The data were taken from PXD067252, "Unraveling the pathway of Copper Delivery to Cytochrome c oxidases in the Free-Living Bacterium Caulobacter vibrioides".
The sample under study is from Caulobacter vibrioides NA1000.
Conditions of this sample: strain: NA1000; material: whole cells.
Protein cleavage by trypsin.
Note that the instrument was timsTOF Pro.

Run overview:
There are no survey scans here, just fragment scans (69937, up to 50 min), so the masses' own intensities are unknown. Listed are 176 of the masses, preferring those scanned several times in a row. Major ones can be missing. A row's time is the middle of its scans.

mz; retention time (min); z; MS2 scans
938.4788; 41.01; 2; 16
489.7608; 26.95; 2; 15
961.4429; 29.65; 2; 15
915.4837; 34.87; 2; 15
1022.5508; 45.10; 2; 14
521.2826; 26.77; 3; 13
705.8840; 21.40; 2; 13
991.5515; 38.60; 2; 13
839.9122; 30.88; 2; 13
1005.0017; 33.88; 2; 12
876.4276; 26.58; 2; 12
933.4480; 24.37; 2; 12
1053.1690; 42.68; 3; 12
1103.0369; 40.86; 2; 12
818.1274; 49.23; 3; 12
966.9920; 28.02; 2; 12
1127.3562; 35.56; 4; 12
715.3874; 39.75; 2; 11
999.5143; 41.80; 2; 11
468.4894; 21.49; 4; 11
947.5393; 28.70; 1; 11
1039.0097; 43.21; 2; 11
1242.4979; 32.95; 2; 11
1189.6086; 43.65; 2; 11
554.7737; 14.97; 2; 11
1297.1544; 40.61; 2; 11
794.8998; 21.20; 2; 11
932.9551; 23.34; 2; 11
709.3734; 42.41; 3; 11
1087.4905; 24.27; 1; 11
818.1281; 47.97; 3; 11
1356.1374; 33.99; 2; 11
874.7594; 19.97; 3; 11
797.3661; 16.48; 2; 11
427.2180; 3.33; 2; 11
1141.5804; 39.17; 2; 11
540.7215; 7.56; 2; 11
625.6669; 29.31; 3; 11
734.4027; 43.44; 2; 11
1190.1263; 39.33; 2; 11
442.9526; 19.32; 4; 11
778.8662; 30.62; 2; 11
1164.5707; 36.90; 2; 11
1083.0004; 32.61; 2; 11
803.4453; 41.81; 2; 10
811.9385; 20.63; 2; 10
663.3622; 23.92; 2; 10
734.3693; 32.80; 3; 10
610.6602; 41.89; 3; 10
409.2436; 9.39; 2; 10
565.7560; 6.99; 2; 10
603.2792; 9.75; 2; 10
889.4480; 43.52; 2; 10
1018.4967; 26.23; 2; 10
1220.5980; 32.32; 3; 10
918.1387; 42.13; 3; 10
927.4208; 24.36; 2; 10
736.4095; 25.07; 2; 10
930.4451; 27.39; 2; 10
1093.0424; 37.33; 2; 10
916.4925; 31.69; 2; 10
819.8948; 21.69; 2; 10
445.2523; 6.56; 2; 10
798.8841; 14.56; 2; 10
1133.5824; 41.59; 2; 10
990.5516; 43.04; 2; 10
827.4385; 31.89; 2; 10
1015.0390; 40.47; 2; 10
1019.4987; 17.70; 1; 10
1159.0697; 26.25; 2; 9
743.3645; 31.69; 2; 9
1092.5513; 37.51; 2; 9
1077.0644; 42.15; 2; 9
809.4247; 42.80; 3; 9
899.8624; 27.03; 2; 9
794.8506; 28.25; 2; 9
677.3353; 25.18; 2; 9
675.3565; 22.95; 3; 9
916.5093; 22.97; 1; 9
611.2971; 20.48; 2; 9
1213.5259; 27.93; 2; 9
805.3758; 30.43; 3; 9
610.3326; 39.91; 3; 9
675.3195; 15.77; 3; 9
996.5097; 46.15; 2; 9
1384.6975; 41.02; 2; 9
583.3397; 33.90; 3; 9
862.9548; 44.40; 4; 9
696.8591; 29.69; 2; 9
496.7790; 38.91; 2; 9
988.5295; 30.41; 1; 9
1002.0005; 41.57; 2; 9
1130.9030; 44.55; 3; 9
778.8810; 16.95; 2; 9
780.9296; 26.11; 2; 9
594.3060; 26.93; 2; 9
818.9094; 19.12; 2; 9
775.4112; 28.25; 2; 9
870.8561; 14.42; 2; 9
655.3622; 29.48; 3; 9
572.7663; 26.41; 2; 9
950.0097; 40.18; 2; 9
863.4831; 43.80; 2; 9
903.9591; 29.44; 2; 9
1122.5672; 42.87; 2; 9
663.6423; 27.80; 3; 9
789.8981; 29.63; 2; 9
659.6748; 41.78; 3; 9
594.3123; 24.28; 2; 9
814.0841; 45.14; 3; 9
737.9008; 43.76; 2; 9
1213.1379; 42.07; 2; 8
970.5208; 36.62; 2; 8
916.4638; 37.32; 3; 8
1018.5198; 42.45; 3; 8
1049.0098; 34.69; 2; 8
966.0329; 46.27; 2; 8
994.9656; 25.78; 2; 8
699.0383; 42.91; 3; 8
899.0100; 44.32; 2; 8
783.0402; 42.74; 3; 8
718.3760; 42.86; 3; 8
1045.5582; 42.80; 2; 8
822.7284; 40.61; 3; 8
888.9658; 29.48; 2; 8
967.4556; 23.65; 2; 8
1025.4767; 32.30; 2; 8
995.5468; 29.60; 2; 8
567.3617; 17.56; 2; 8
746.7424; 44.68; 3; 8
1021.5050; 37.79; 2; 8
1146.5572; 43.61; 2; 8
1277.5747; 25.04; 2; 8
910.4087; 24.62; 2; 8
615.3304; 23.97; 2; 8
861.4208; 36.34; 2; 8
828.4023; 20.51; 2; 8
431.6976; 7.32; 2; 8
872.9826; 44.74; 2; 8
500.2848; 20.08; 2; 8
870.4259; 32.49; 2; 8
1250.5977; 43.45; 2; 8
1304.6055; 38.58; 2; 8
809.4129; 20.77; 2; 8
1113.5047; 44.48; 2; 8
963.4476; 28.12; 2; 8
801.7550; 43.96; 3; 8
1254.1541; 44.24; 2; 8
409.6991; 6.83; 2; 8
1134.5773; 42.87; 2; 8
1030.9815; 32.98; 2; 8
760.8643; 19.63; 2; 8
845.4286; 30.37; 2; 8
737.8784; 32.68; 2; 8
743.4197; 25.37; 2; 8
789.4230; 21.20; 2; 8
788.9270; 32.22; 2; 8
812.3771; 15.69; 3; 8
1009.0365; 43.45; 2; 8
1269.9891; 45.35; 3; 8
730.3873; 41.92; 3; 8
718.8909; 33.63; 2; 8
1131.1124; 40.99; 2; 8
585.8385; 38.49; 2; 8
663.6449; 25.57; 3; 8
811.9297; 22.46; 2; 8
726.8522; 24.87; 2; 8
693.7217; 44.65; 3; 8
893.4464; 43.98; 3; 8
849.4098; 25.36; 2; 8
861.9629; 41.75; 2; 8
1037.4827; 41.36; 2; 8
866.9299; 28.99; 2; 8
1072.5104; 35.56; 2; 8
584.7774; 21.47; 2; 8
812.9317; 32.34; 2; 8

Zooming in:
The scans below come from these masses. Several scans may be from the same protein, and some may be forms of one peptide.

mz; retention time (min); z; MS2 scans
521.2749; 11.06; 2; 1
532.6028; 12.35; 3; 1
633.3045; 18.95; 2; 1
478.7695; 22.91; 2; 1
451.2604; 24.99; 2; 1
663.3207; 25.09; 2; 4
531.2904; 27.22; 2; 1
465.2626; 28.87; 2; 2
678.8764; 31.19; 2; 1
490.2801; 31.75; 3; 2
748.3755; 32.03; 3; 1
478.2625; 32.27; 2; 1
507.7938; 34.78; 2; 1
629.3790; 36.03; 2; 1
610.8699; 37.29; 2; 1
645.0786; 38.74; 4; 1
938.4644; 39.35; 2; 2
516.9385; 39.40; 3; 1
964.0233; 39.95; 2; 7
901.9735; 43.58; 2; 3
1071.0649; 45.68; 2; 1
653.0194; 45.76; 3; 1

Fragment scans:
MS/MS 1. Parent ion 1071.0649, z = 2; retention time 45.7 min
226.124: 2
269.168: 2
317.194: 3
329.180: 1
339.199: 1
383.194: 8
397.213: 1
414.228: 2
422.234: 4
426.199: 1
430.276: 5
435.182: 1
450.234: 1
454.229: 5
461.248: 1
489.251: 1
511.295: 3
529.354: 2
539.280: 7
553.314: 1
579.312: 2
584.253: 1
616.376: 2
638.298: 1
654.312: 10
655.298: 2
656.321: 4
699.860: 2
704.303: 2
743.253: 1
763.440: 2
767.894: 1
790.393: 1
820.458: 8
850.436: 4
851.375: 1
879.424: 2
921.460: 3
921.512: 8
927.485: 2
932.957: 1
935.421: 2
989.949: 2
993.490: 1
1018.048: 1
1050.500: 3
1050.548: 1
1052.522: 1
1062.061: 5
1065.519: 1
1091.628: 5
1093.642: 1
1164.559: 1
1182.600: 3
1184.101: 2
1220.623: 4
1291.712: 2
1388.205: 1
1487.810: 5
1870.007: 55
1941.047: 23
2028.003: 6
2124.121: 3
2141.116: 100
Fragment assignments: precursor 2141.116; y19 1870.007; y20 1941.047; b7 654.312; internal-PGLD 383.194; y9 921.512; y8 820.458; b6 539.280; y4 430.276; y11 1091.628; internal-PVAEG 454.229; precursor-H2O(2+) 1062.061; y15 1487.810; b9 850.436; b13 1220.623; y3 317.194; b10 921.460; b11 1050.500; internal-PGLDPV 579.312; y6 616.376; y7 763.440; y5 529.354; y13 1291.712; internal-GLTG 329.180; b5 426.199
Candidate sequences:
  AEAPGLDPVAEGLTGFSVIAAR [99%]
From: ATP-dependent nuclease subunit B AddB (addB, A0A0H3CC48)

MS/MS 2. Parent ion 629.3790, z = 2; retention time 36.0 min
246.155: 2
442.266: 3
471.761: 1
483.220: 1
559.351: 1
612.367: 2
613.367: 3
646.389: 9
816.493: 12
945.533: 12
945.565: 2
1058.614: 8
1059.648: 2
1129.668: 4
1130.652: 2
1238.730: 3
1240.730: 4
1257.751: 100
Fragment assignments: precursor 1257.751; y9 945.533; y8 816.493; y6 646.389; y10 1058.614; y11 1129.668; b4 442.266; b6 612.367; y2 246.155; y5 559.351
Candidate sequences:
  KALEGLSSLIAR [99%]
From: ATP-dependent nuclease subunit B AddB (addB, A0A0H3CC48)

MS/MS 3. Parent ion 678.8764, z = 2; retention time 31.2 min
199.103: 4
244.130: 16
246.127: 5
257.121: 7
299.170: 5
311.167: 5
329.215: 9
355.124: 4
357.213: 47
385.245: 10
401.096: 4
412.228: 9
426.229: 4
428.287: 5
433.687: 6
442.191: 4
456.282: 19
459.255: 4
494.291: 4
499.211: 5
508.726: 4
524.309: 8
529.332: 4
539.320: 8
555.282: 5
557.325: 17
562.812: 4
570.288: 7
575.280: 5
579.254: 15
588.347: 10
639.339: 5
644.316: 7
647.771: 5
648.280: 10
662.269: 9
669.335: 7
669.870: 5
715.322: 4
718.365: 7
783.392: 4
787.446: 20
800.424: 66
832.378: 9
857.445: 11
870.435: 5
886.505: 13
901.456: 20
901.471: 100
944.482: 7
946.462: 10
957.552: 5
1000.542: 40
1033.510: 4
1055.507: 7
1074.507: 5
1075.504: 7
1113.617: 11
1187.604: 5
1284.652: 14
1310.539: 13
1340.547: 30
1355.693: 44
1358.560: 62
Fragment assignments: y8 901.471; y7 800.424; b4 357.213; y9 1000.542; b5 456.282; b6 557.325; b3 244.130; y10 1113.617; internal-ALVT 385.245; y5 588.347; b6-H2O 539.320; precursor-H2O(2+) 669.870; a5 428.287; internal-TPDQ 442.191; a6 529.332; y7-NH3 783.392
Candidate sequences:
  TAALVTPDQTLAR [90%]
From: ATP-dependent nuclease subunit B AddB (addB, A0A0H3CC48)

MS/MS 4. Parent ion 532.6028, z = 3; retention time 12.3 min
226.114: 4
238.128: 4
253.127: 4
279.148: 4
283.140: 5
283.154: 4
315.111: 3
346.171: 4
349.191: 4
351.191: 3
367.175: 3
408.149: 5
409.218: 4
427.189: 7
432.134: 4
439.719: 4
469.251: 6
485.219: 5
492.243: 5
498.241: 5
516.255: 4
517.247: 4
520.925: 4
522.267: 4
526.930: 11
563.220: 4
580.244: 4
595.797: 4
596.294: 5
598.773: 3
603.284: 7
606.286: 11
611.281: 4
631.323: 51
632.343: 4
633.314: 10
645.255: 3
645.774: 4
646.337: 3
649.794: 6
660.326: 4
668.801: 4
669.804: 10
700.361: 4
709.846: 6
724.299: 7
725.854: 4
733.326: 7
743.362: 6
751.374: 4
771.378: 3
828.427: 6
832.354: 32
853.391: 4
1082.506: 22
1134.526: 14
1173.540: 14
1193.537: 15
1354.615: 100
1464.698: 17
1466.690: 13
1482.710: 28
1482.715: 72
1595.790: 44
Fragment assignments: y13 1354.615; y6 631.323; precursor 1595.790; y14 1482.710; y10 1082.506; y14-H2O 1464.698; y11-NH3 1193.537; precursor-NH3(3+) 526.930; b8 828.427; internal-PQGAM 485.219; internal-PQG 283.140; b11(2+) M+1 596.294; y5-NH3 517.247; b7 700.361; y3 349.191; y13-H2O(2+) 668.801; b11(2+) 595.797
Candidate sequences:
  IKGSQGEQHPQGAMK [99%]
From: ATP-dependent nuclease subunit B AddB (addB, A0A0H3CC48)

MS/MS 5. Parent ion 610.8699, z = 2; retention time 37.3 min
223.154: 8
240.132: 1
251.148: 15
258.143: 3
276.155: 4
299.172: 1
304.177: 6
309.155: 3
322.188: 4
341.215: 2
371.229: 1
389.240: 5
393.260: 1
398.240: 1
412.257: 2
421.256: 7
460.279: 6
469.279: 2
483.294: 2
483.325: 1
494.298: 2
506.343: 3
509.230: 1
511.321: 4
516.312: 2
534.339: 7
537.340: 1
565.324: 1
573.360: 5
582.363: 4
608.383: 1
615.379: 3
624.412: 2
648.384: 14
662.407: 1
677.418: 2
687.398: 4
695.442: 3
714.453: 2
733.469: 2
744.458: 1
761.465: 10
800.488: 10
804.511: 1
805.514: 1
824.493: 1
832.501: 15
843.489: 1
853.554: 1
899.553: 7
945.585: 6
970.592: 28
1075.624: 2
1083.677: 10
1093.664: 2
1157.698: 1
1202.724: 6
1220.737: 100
Fragment assignments: precursor 1220.737; y9 970.592; b2 251.148; b8 832.501; b6 648.384; b7 761.465; y7 800.488; y10 1083.677; a2 223.154; y8 899.553; b5 534.339; b4 421.256; b3-H2O 304.177; y4 460.279; b9 945.585; y3 389.240; y5 573.360; b3 322.188; y6 687.398; y2 276.155; a5 506.343; y2-H2O 258.143; internal-LNL 341.215; a7 733.469; internal-LNLA 412.257; internal-NLA 299.172; a8 M+1 805.514; a8 804.511; internal-AVLN 398.240; a4 393.260; y3-H2O 371.229
Candidate sequences:
  HLAVLNLALEK [99%]
From: Aerobic-type carbon monoxide dehydrogenase, large subunit CoxL (CCNA_00021, A0A0H3C4A2)

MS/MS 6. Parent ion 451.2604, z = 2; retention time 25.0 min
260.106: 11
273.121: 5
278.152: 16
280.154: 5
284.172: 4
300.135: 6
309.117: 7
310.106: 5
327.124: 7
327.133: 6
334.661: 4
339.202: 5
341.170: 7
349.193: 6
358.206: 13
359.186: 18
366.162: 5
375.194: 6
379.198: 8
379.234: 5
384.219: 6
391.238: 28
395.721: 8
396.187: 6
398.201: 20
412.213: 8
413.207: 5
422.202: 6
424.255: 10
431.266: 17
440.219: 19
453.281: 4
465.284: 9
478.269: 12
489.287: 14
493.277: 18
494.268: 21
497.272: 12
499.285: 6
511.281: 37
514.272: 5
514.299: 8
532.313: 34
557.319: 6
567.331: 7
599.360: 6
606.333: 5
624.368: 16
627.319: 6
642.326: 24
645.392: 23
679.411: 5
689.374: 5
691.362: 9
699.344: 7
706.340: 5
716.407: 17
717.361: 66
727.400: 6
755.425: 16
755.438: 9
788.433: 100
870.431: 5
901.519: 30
Fragment assignments: y7 788.433; b5 511.281; precursor 901.519; y3 391.238; b5-NH3 494.268; internal-VT(-18.01)QS 398.201; b5-H2O 493.277; b7 755.425; y2 278.152; b6 624.368; y4 478.269; b4 424.255; y6 689.374; y5 606.333
Candidate sequences:
  IVT(-18.01)QSIMK [90%]
From: Aerobic-type carbon monoxide dehydrogenase, large subunit CoxL (CCNA_00021, A0A0H3C4A2)

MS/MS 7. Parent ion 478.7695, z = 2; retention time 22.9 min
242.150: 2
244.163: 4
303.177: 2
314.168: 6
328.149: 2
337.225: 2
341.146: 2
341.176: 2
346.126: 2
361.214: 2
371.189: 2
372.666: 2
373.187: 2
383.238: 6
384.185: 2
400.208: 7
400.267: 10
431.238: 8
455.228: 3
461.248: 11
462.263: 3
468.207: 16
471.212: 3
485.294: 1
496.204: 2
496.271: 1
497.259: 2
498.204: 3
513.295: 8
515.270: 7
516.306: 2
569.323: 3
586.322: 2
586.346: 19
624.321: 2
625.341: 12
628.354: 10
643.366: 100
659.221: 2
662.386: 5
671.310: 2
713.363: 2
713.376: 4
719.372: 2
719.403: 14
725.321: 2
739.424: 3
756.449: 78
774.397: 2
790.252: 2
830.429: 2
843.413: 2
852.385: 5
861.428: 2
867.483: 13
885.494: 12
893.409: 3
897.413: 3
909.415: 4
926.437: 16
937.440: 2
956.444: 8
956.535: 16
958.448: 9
Fragment assignments: y5 643.366; y6 756.449; y4 586.346; precursor 956.535; y7-H2O 867.483; y7 885.494; y3 400.267; internal-LGWR 513.295; internal-GWR 400.208; b3 314.168; y3-NH3 383.238; b6 713.376; y2 244.163; y4-NH3 569.323; y6-NH3 739.424; b4 371.189; internal-GWRP 497.259
Candidate sequences:
  AELGWRPK [99%]
From: Nucleoside-diphosphate-sugar epimerase (CCNA_01108, A0A0H3C7B7)

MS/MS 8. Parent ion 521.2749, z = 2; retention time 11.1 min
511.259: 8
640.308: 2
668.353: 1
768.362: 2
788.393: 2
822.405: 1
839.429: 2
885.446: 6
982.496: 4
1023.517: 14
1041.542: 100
Fragment assignments: precursor 1041.542; b5 511.259; y8 885.446; b6 640.308; b7 768.362; y7 788.393
Candidate sequences:
  RPAGEEQVR [90%]
From: ATP-dependent nuclease subunit B AddB (addB, A0A0H3CC48)

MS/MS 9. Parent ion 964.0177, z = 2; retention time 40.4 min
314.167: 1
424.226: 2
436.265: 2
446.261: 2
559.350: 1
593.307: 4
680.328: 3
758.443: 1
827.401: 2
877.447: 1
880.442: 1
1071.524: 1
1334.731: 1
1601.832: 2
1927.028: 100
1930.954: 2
Fragment assignments: precursor 1927.028; b6 593.307; b7 680.328; y4 446.261; b8 827.401; y17-NH3(2+) 877.447; y5 559.350; y13 1334.731; y7 758.443
Candidate sequences:
  GVAVHESFGSVVAQIAEVK [90%]
From: Aerobic-type carbon monoxide dehydrogenase, large subunit CoxL (CCNA_00021, A0A0H3C4A2)

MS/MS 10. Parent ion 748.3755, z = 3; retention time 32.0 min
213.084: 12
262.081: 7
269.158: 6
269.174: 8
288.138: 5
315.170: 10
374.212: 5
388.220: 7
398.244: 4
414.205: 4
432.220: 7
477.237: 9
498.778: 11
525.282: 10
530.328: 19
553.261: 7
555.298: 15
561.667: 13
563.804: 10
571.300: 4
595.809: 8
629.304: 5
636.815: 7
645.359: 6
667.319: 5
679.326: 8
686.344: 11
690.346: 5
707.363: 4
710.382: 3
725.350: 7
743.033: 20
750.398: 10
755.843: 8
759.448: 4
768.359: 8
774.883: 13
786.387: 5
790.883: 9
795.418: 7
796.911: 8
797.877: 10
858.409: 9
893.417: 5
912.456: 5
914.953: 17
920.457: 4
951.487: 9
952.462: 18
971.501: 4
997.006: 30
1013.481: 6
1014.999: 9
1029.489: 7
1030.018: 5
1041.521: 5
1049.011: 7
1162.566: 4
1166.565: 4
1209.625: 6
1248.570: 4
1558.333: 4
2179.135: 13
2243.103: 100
Fragment assignments: precursor 2243.103; y5 530.328; y12(2+) 686.344; y9(2+) 498.778; b4 315.170; b10-H2O(2+) 477.237; b15-H2O(2+) 790.883; b8 725.350; y14(2+) 795.418; y11(2+) 636.815; b20(2+) 1049.011; b19(2+) 1013.481; y6 645.359; y14-H2O(2+) 786.387; b10 971.501
Candidate sequences:
  SVGATHTAFVM(+15.99)EHTIDQLAAK [99%]
From: Aerobic-type carbon monoxide dehydrogenase, large subunit CoxL (CCNA_00021, A0A0H3C4A2)

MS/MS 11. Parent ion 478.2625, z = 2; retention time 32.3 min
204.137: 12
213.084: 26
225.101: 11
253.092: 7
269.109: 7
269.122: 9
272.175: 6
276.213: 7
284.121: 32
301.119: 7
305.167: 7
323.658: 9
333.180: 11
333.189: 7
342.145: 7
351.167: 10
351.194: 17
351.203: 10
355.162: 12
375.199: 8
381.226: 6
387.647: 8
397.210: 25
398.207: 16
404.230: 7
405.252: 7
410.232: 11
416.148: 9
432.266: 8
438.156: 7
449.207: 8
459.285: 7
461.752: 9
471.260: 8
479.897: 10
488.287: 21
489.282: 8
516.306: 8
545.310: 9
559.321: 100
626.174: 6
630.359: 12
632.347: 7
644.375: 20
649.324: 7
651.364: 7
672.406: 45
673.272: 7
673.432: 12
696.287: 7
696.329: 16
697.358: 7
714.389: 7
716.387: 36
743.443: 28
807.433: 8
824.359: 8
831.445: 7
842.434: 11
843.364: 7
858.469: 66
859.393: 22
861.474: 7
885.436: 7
Fragment assignments: y5 559.321; y8 858.469; y6 672.406; b3 284.121; y7 743.443; b2 213.084; b4 397.210; y4 488.287; y3 375.199; y4-NH3 471.260
Candidate sequences:
  PDALALAER [98%]
From: ATP-dependent nuclease subunit B AddB (addB, A0A0H3CC48)

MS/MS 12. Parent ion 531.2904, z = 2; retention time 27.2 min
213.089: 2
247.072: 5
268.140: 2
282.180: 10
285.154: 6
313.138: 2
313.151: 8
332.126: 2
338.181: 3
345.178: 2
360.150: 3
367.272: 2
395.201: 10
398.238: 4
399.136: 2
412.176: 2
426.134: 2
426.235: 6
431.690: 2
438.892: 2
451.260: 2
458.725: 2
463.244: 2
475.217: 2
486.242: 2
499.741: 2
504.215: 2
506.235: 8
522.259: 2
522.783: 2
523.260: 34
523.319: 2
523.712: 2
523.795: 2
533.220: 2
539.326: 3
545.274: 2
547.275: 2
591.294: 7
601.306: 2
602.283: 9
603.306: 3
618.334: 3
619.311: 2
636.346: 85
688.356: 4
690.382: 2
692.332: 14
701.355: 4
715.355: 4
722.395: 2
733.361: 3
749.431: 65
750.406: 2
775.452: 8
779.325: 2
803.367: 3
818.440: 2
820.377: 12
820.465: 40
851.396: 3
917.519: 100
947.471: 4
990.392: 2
Fragment assignments: y8 917.519; y5 636.346; y6 749.431; y7 820.465; y4 523.260; y3 395.201; internal-PAI 282.180; y4-NH3 506.235; b4 313.151; a4 285.154; b5 426.235; a5 398.238; b6 539.326; y2 338.181; precursor-NH3(2+) 522.783; y5-NH3 619.311
Candidate sequences:
  GSPAIIQGYR [99%]
From: Aerobic-type carbon monoxide dehydrogenase, large subunit CoxL (CCNA_00021, A0A0H3C4A2)

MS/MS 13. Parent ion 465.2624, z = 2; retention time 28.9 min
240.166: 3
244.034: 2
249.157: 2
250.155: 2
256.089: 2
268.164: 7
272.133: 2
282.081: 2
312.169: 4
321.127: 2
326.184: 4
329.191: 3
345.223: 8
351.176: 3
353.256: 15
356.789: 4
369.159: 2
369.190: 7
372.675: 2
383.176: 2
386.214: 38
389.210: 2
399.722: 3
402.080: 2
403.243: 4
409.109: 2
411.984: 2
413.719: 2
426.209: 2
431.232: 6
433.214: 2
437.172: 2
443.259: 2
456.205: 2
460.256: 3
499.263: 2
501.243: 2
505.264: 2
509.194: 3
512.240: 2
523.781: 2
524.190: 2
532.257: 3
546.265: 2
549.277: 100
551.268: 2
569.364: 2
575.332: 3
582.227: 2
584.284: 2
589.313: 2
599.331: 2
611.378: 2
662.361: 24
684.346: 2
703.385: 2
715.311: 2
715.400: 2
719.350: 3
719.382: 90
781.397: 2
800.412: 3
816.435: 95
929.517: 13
Fragment assignments: y5 549.277; y8 816.435; y7 719.382; y4 386.214; y6 662.361; precursor 929.517; b3 268.164; y4-NH3 369.190; internal-PGIY 431.232; y3-NH3 312.169; y3 329.191; b3-H2O 250.155
Candidate sequences:
  LPGIYGPGR [99%]
From: Nucleoside-diphosphate-sugar epimerase (CCNA_01108, A0A0H3C7B7)

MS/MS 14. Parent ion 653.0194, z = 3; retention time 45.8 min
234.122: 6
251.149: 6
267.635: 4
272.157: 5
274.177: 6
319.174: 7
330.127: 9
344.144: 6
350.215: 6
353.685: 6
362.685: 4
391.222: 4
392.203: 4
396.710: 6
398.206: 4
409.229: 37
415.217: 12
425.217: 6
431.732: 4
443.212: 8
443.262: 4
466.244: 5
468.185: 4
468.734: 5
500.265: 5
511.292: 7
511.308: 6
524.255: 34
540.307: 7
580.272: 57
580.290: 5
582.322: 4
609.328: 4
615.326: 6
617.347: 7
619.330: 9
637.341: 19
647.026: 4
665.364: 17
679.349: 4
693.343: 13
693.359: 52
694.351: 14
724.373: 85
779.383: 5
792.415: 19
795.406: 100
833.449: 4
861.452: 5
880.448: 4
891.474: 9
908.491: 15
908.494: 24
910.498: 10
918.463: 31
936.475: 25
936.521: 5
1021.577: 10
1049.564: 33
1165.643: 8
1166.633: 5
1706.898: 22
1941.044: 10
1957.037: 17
Fragment assignments: y7 795.406; y6 724.373; b5 580.272; b6 693.359; y3 409.229; y4 524.255; b10 1049.564; b9-H2O 918.463; b9 936.475; y8 908.494; y16 1706.898; b7 792.415; y5 637.341; a6 665.364; precursor 1957.037; internal-DIVS 415.217; y9 1021.577; y8-NH3 891.474; internal-VDD 330.127; y5-H2O 619.330; internal-VDDI 443.212; y11 1165.643; y9(2+) 511.292; y5(2+) 319.174; b12(2+) 617.347; b2 251.149; y6-H2O(2+) 353.685; b7(2+) 396.710; internal-DDI 344.144; y17(3+) 615.326; b3 350.215; b9(2+) 468.734; b8-H2O 861.452; y6(2+) 362.685; precursor-H2O(3+) 647.026; y3-H2O 391.222; y7(2+) 398.206; y3-NH3 392.203
Candidate sequences:
  IHVDDIVSGLLASLDHPR [99%]
From: Nucleoside-diphosphate-sugar epimerase (CCNA_01108, A0A0H3C7B7)

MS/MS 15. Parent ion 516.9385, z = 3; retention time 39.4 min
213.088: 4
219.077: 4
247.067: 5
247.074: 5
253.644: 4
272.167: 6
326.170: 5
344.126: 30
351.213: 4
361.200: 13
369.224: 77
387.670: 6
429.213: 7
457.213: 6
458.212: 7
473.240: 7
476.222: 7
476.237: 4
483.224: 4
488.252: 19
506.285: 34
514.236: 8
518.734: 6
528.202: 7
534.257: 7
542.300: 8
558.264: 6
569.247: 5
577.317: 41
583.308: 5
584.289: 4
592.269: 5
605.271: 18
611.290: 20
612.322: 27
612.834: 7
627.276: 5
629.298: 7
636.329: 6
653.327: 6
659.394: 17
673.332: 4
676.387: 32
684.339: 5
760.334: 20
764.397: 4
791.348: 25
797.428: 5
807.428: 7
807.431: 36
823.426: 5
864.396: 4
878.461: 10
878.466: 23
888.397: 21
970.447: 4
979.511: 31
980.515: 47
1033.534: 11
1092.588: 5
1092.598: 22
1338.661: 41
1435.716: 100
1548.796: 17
Fragment assignments: y13 1435.716; y3 369.224; y12 1338.661; y5 577.317; y4 506.285; y6 676.387; y9 979.511; internal-PDM 344.126; y11(2+) 612.322; y8 878.466; y10 1092.598; precursor 1548.796; internal-PDMLTA 629.298; a4 429.213; y7 807.428; b4 457.213; b6-H2O 653.327; y2 272.167; internal-DM 247.074; b3 326.170; y3-H2O 351.213; y4(2+) 253.644; internal-PD 213.088
Candidate sequences:
  LPDMLTAMVAHPPR [99%]
From: Aerobic-type carbon monoxide dehydrogenase, large subunit CoxL (CCNA_00021, A0A0H3C4A2)

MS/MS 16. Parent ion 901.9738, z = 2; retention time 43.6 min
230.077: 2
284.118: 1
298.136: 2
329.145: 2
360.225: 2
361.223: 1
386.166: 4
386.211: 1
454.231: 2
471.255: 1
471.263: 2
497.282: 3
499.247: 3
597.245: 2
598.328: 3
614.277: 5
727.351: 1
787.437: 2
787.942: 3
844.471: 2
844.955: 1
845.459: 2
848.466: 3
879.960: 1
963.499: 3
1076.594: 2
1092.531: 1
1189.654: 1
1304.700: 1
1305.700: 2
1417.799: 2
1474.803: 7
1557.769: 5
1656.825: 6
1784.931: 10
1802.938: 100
Fragment assignments: -
Candidate sequences: no peptide assigned

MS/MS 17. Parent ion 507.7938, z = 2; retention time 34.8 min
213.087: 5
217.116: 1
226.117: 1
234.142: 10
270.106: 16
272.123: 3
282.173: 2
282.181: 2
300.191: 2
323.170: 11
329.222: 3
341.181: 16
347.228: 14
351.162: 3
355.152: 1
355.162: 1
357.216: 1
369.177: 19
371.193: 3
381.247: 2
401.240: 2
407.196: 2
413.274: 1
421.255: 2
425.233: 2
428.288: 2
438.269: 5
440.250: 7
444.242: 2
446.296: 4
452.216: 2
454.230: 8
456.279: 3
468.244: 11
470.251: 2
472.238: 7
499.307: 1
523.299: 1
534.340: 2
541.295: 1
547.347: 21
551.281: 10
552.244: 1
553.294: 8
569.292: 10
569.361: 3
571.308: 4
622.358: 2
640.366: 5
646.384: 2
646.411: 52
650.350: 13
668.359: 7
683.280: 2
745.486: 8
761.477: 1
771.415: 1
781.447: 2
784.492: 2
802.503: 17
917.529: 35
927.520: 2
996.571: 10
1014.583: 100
Fragment assignments: precursor 1014.583; y6 646.411; y9 917.529; y5 547.347; b4 369.177; y8 802.503; a4 341.181; b3 270.106; y3 347.228; b7-H2O 650.350; b5 468.244; y2 234.142; b6 569.292; b6-H2O 551.281; y7 745.486; b7 668.359; a5 440.250; b2 213.087; a7 640.366; y4 446.296; internal-DGVV 371.193; y3-H2O 329.222; internal-DGV 272.123; b4-H2O 351.162; b8 781.447; internal-VVT-H2O 282.181; internal-TVIS 401.240; internal-VVT 300.191; y4-H2O 428.288; y8-H2O 784.492; y2-NH3 217.116; internal-VTVI 413.274; a6 541.295
Candidate sequences:
  PDGVVTVISK [99%]
From: Aerobic-type carbon monoxide dehydrogenase, large subunit CoxL (CCNA_00021, A0A0H3C4A2)

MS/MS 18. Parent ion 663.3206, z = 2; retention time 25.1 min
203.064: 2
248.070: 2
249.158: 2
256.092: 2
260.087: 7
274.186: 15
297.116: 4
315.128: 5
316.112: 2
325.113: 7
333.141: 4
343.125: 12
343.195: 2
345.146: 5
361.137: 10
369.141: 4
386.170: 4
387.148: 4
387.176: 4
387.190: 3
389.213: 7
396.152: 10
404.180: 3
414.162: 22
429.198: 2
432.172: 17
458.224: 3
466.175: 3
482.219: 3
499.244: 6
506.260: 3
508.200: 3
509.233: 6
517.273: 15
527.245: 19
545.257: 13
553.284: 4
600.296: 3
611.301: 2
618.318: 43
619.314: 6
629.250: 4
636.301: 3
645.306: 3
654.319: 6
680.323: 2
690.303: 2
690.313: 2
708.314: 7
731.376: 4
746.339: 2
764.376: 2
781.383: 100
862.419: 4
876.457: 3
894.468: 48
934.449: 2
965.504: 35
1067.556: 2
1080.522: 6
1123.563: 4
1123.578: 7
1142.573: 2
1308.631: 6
Fragment assignments: y6 781.383; y7 894.468; y5 618.318; y8 965.504; b5-H2O 414.162; b6-H2O 527.245; b5 432.172; y4 517.273; y2 274.186; b6 545.257; b4-H2O 343.125; b4 361.137; b3 260.087; y10 1123.578; y3 389.213; b7 708.314; precursor-H2O(2+) 654.319; y10-H2O(2+) 553.284; a4 333.141; internal-LYTQ 506.260; y7-H2O 876.457; a5 404.180; internal-YTQD 508.200; b7-H2O 690.313; b2 203.064; a7 680.323; internal-GTAL 343.195; y11-NH3(2+) 611.301
Candidate sequences:
  SDGTALYTQDVR [99%]
From: Aerobic-type carbon monoxide dehydrogenase, large subunit CoxL (CCNA_00021, A0A0H3C4A2)

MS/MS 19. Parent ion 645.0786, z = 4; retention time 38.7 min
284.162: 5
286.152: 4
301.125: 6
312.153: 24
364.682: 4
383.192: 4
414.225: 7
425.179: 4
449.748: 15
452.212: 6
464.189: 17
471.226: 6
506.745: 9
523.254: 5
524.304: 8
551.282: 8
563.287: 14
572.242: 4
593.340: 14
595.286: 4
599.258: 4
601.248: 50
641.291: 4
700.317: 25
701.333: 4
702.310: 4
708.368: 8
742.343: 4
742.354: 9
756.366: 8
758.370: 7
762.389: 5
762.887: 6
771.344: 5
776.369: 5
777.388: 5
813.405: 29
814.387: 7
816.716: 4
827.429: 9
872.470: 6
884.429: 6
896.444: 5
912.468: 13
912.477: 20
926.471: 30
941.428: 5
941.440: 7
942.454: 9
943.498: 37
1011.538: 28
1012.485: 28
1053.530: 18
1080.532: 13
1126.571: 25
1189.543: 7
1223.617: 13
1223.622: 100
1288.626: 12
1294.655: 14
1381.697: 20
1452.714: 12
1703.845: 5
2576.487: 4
Fragment assignments: y10 1223.622; y4 601.248; b9 926.471; y6 813.405; y8 1011.538; y5 700.317; y9 1126.571; internal-PDV 312.153; y12 1381.697; y3 464.189; b6 593.340; b11(2+) 563.287; y11 1294.655; y23-H2O(2+) 1223.617; y7 912.468; y13 1452.714; internal-PDVVL 524.304; y15(3+) 551.282; b7 708.368; y14(2+) M+1 762.887; y4(2+) 301.125; y14(2+) 762.389; internal-APDV 383.192; internal-TAHD 425.179; y2-H2O 286.152
Candidate sequences:
  IGLTAHDFAQAASAPDVVLVHC(+57.02)ER [99%]
From: ATP-dependent nuclease subunit B AddB (addB, A0A0H3CC48)

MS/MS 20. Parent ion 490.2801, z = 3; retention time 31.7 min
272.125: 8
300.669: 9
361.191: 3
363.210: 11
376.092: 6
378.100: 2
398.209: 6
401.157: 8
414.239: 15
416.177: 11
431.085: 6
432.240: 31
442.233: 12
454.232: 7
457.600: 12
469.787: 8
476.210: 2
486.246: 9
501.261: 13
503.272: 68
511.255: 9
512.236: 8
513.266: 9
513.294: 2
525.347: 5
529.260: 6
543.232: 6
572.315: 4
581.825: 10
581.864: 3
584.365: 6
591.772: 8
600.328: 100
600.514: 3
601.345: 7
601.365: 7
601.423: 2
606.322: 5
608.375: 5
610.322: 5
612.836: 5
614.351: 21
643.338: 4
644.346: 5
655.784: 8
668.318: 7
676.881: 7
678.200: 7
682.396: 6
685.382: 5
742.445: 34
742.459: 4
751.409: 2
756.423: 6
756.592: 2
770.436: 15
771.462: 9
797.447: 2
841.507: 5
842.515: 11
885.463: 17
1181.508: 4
Fragment assignments: y5 600.328; y4 503.272; y3 432.240; y8 885.463; y7 770.436; internal-KDGL 414.239; internal-DKDG 416.177; y5(2+) 300.669; y4-NH3 486.246; y12-NH3(2+) 676.881; b7 756.423; y12(2+) 685.382
Candidate sequences:
  VKLDKDGLPAAWR [99%]
From: Aerobic-type carbon monoxide dehydrogenase, large subunit CoxL (CCNA_00021, A0A0H3C4A2)

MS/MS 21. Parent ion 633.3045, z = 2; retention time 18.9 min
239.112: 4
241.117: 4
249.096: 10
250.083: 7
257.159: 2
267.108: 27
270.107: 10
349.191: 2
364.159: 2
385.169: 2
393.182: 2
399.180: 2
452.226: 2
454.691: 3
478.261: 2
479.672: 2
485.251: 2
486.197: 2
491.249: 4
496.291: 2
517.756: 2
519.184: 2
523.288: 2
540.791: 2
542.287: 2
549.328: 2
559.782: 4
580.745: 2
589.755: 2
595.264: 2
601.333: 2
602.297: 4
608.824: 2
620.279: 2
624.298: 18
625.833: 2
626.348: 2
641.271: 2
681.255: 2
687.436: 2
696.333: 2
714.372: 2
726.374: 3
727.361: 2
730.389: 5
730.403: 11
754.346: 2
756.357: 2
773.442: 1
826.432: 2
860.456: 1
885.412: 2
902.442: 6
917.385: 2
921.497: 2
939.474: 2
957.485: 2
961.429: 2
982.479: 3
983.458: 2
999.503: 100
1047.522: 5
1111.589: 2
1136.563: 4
Fragment assignments: y9 999.503; b2 267.108; precursor-H2O(2+) 624.298; y6 730.403; b2-H2O 249.096; internal-PGD 270.107; y8 902.442; a2 239.112; y10 1136.563; y9-H2O(2+) 491.249; y10-H2O(2+) 559.782; y9-NH3 982.479; internal-YAHL 485.251; internal-PGDYAH 641.271; y8-NH3 885.412; b6-H2O 681.255; b3 364.159; y4 496.291
Candidate sequences:
  EHPGDYAHLAR [99%]
From: ATP-dependent nuclease subunit B AddB (addB, A0A0H3CC48)

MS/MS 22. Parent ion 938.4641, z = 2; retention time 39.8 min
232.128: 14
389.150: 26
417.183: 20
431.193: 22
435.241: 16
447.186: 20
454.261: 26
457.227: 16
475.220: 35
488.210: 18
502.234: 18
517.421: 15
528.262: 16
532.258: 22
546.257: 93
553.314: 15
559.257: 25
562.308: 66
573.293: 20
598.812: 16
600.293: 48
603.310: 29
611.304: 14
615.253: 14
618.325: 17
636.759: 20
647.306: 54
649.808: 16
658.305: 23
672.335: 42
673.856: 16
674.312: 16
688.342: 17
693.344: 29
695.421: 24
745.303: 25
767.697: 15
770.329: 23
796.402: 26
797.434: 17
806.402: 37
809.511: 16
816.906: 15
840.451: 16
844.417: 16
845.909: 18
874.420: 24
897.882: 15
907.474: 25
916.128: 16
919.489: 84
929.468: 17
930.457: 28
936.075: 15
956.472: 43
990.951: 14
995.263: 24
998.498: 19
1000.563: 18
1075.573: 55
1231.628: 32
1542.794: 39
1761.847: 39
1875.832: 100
Fragment assignments: -
Candidate sequences: no confident match
Some peaks fit a peptide that may have been co-isolated: IAVDMAAEGVISTSEAVGR (2+, m/z 938.48): y6 618.325; b7 672.335; y8 806.402; y9 919.489; y11 1075.573

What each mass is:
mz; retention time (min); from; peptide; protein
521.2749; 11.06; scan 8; RPAGEEQVR; addB
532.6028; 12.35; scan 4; IKGSQGEQHPQGAMK; addB
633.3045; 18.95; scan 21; EHPGDYAHLAR; addB
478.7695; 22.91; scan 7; AELGWRPK; Nucleoside-diphosphate-sugar epimerase (A0A0H3C7B7)
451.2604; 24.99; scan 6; IVT(-18.01)QSIMK; Aerobic-type carbon monoxide dehydrogenase, large subunit CoxL (A0A0H3C4A2)
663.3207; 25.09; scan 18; SDGTALYTQDVR; Aerobic-type carbon monoxide dehydrogenase, large subunit CoxL (A0A0H3C4A2)
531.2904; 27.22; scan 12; GSPAIIQGYR; Aerobic-type carbon monoxide dehydrogenase, large subunit CoxL (A0A0H3C4A2)
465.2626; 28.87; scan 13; LPGIYGPGR; Nucleoside-diphosphate-sugar epimerase (A0A0H3C7B7)
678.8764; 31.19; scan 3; TAALVTPDQTLAR; addB
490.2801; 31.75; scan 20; VKLDKDGLPAAWR; Aerobic-type carbon monoxide dehydrogenase, large subunit CoxL (A0A0H3C4A2)
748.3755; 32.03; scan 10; SVGATHTAFVM(+15.99)EHTIDQLAAK; Aerobic-type carbon monoxide dehydrogenase, large subunit CoxL (A0A0H3C4A2)
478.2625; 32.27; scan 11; PDALALAER; addB
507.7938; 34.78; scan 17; PDGVVTVISK; Aerobic-type carbon monoxide dehydrogenase, large subunit CoxL (A0A0H3C4A2)
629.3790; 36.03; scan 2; KALEGLSSLIAR; addB
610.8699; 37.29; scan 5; HLAVLNLALEK; Aerobic-type carbon monoxide dehydrogenase, large subunit CoxL (A0A0H3C4A2)
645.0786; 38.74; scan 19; IGLTAHDFAQAASAPDVVLVHC(+57.02)ER; addB
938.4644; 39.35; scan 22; unassigned; -
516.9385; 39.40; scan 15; LPDMLTAMVAHPPR; Aerobic-type carbon monoxide dehydrogenase, large subunit CoxL (A0A0H3C4A2)
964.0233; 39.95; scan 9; GVAVHESFGSVVAQIAEVK; Aerobic-type carbon monoxide dehydrogenase, large subunit CoxL (A0A0H3C4A2)
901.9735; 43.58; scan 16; unassigned; -
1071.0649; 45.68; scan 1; AEAPGLDPVAEGLTGFSVIAAR; addB
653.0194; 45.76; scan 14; IHVDDIVSGLLASLDHPR; Nucleoside-diphosphate-sugar epimerase (A0A0H3C7B7)

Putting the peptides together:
- Scans 1, 2, 3, 4, 8, 11, 19 and 21: 8 peptides of ATP-dependent nuclease subunit B AddB (addB, A0A0H3CC48). These scans cover residues 264-278, 331-352, 375-387, 478-486, 633-656, 921-929, 942-953 and 972-982 of its 996 residues.
- Scans 5, 6, 9, 10, 12, 15, 17, 18 and 20: 9 peptides of Aerobic-type carbon monoxide dehydrogenase, large subunit CoxL (CCNA_00021, A0A0H3C4A2). These scans cover residues 60-69, 215-240, 299-308, 459-471, 474-481, 529-549, 570-580 and 592-610 of its 730 residues.
- Scans 7, 13 and 14: 3 peptides of Nucleoside-diphosphate-sugar epimerase (CCNA_01108, A0A0H3C7B7). These scans cover residues 152-160, 184-201 and 263-270 of its 286 residues.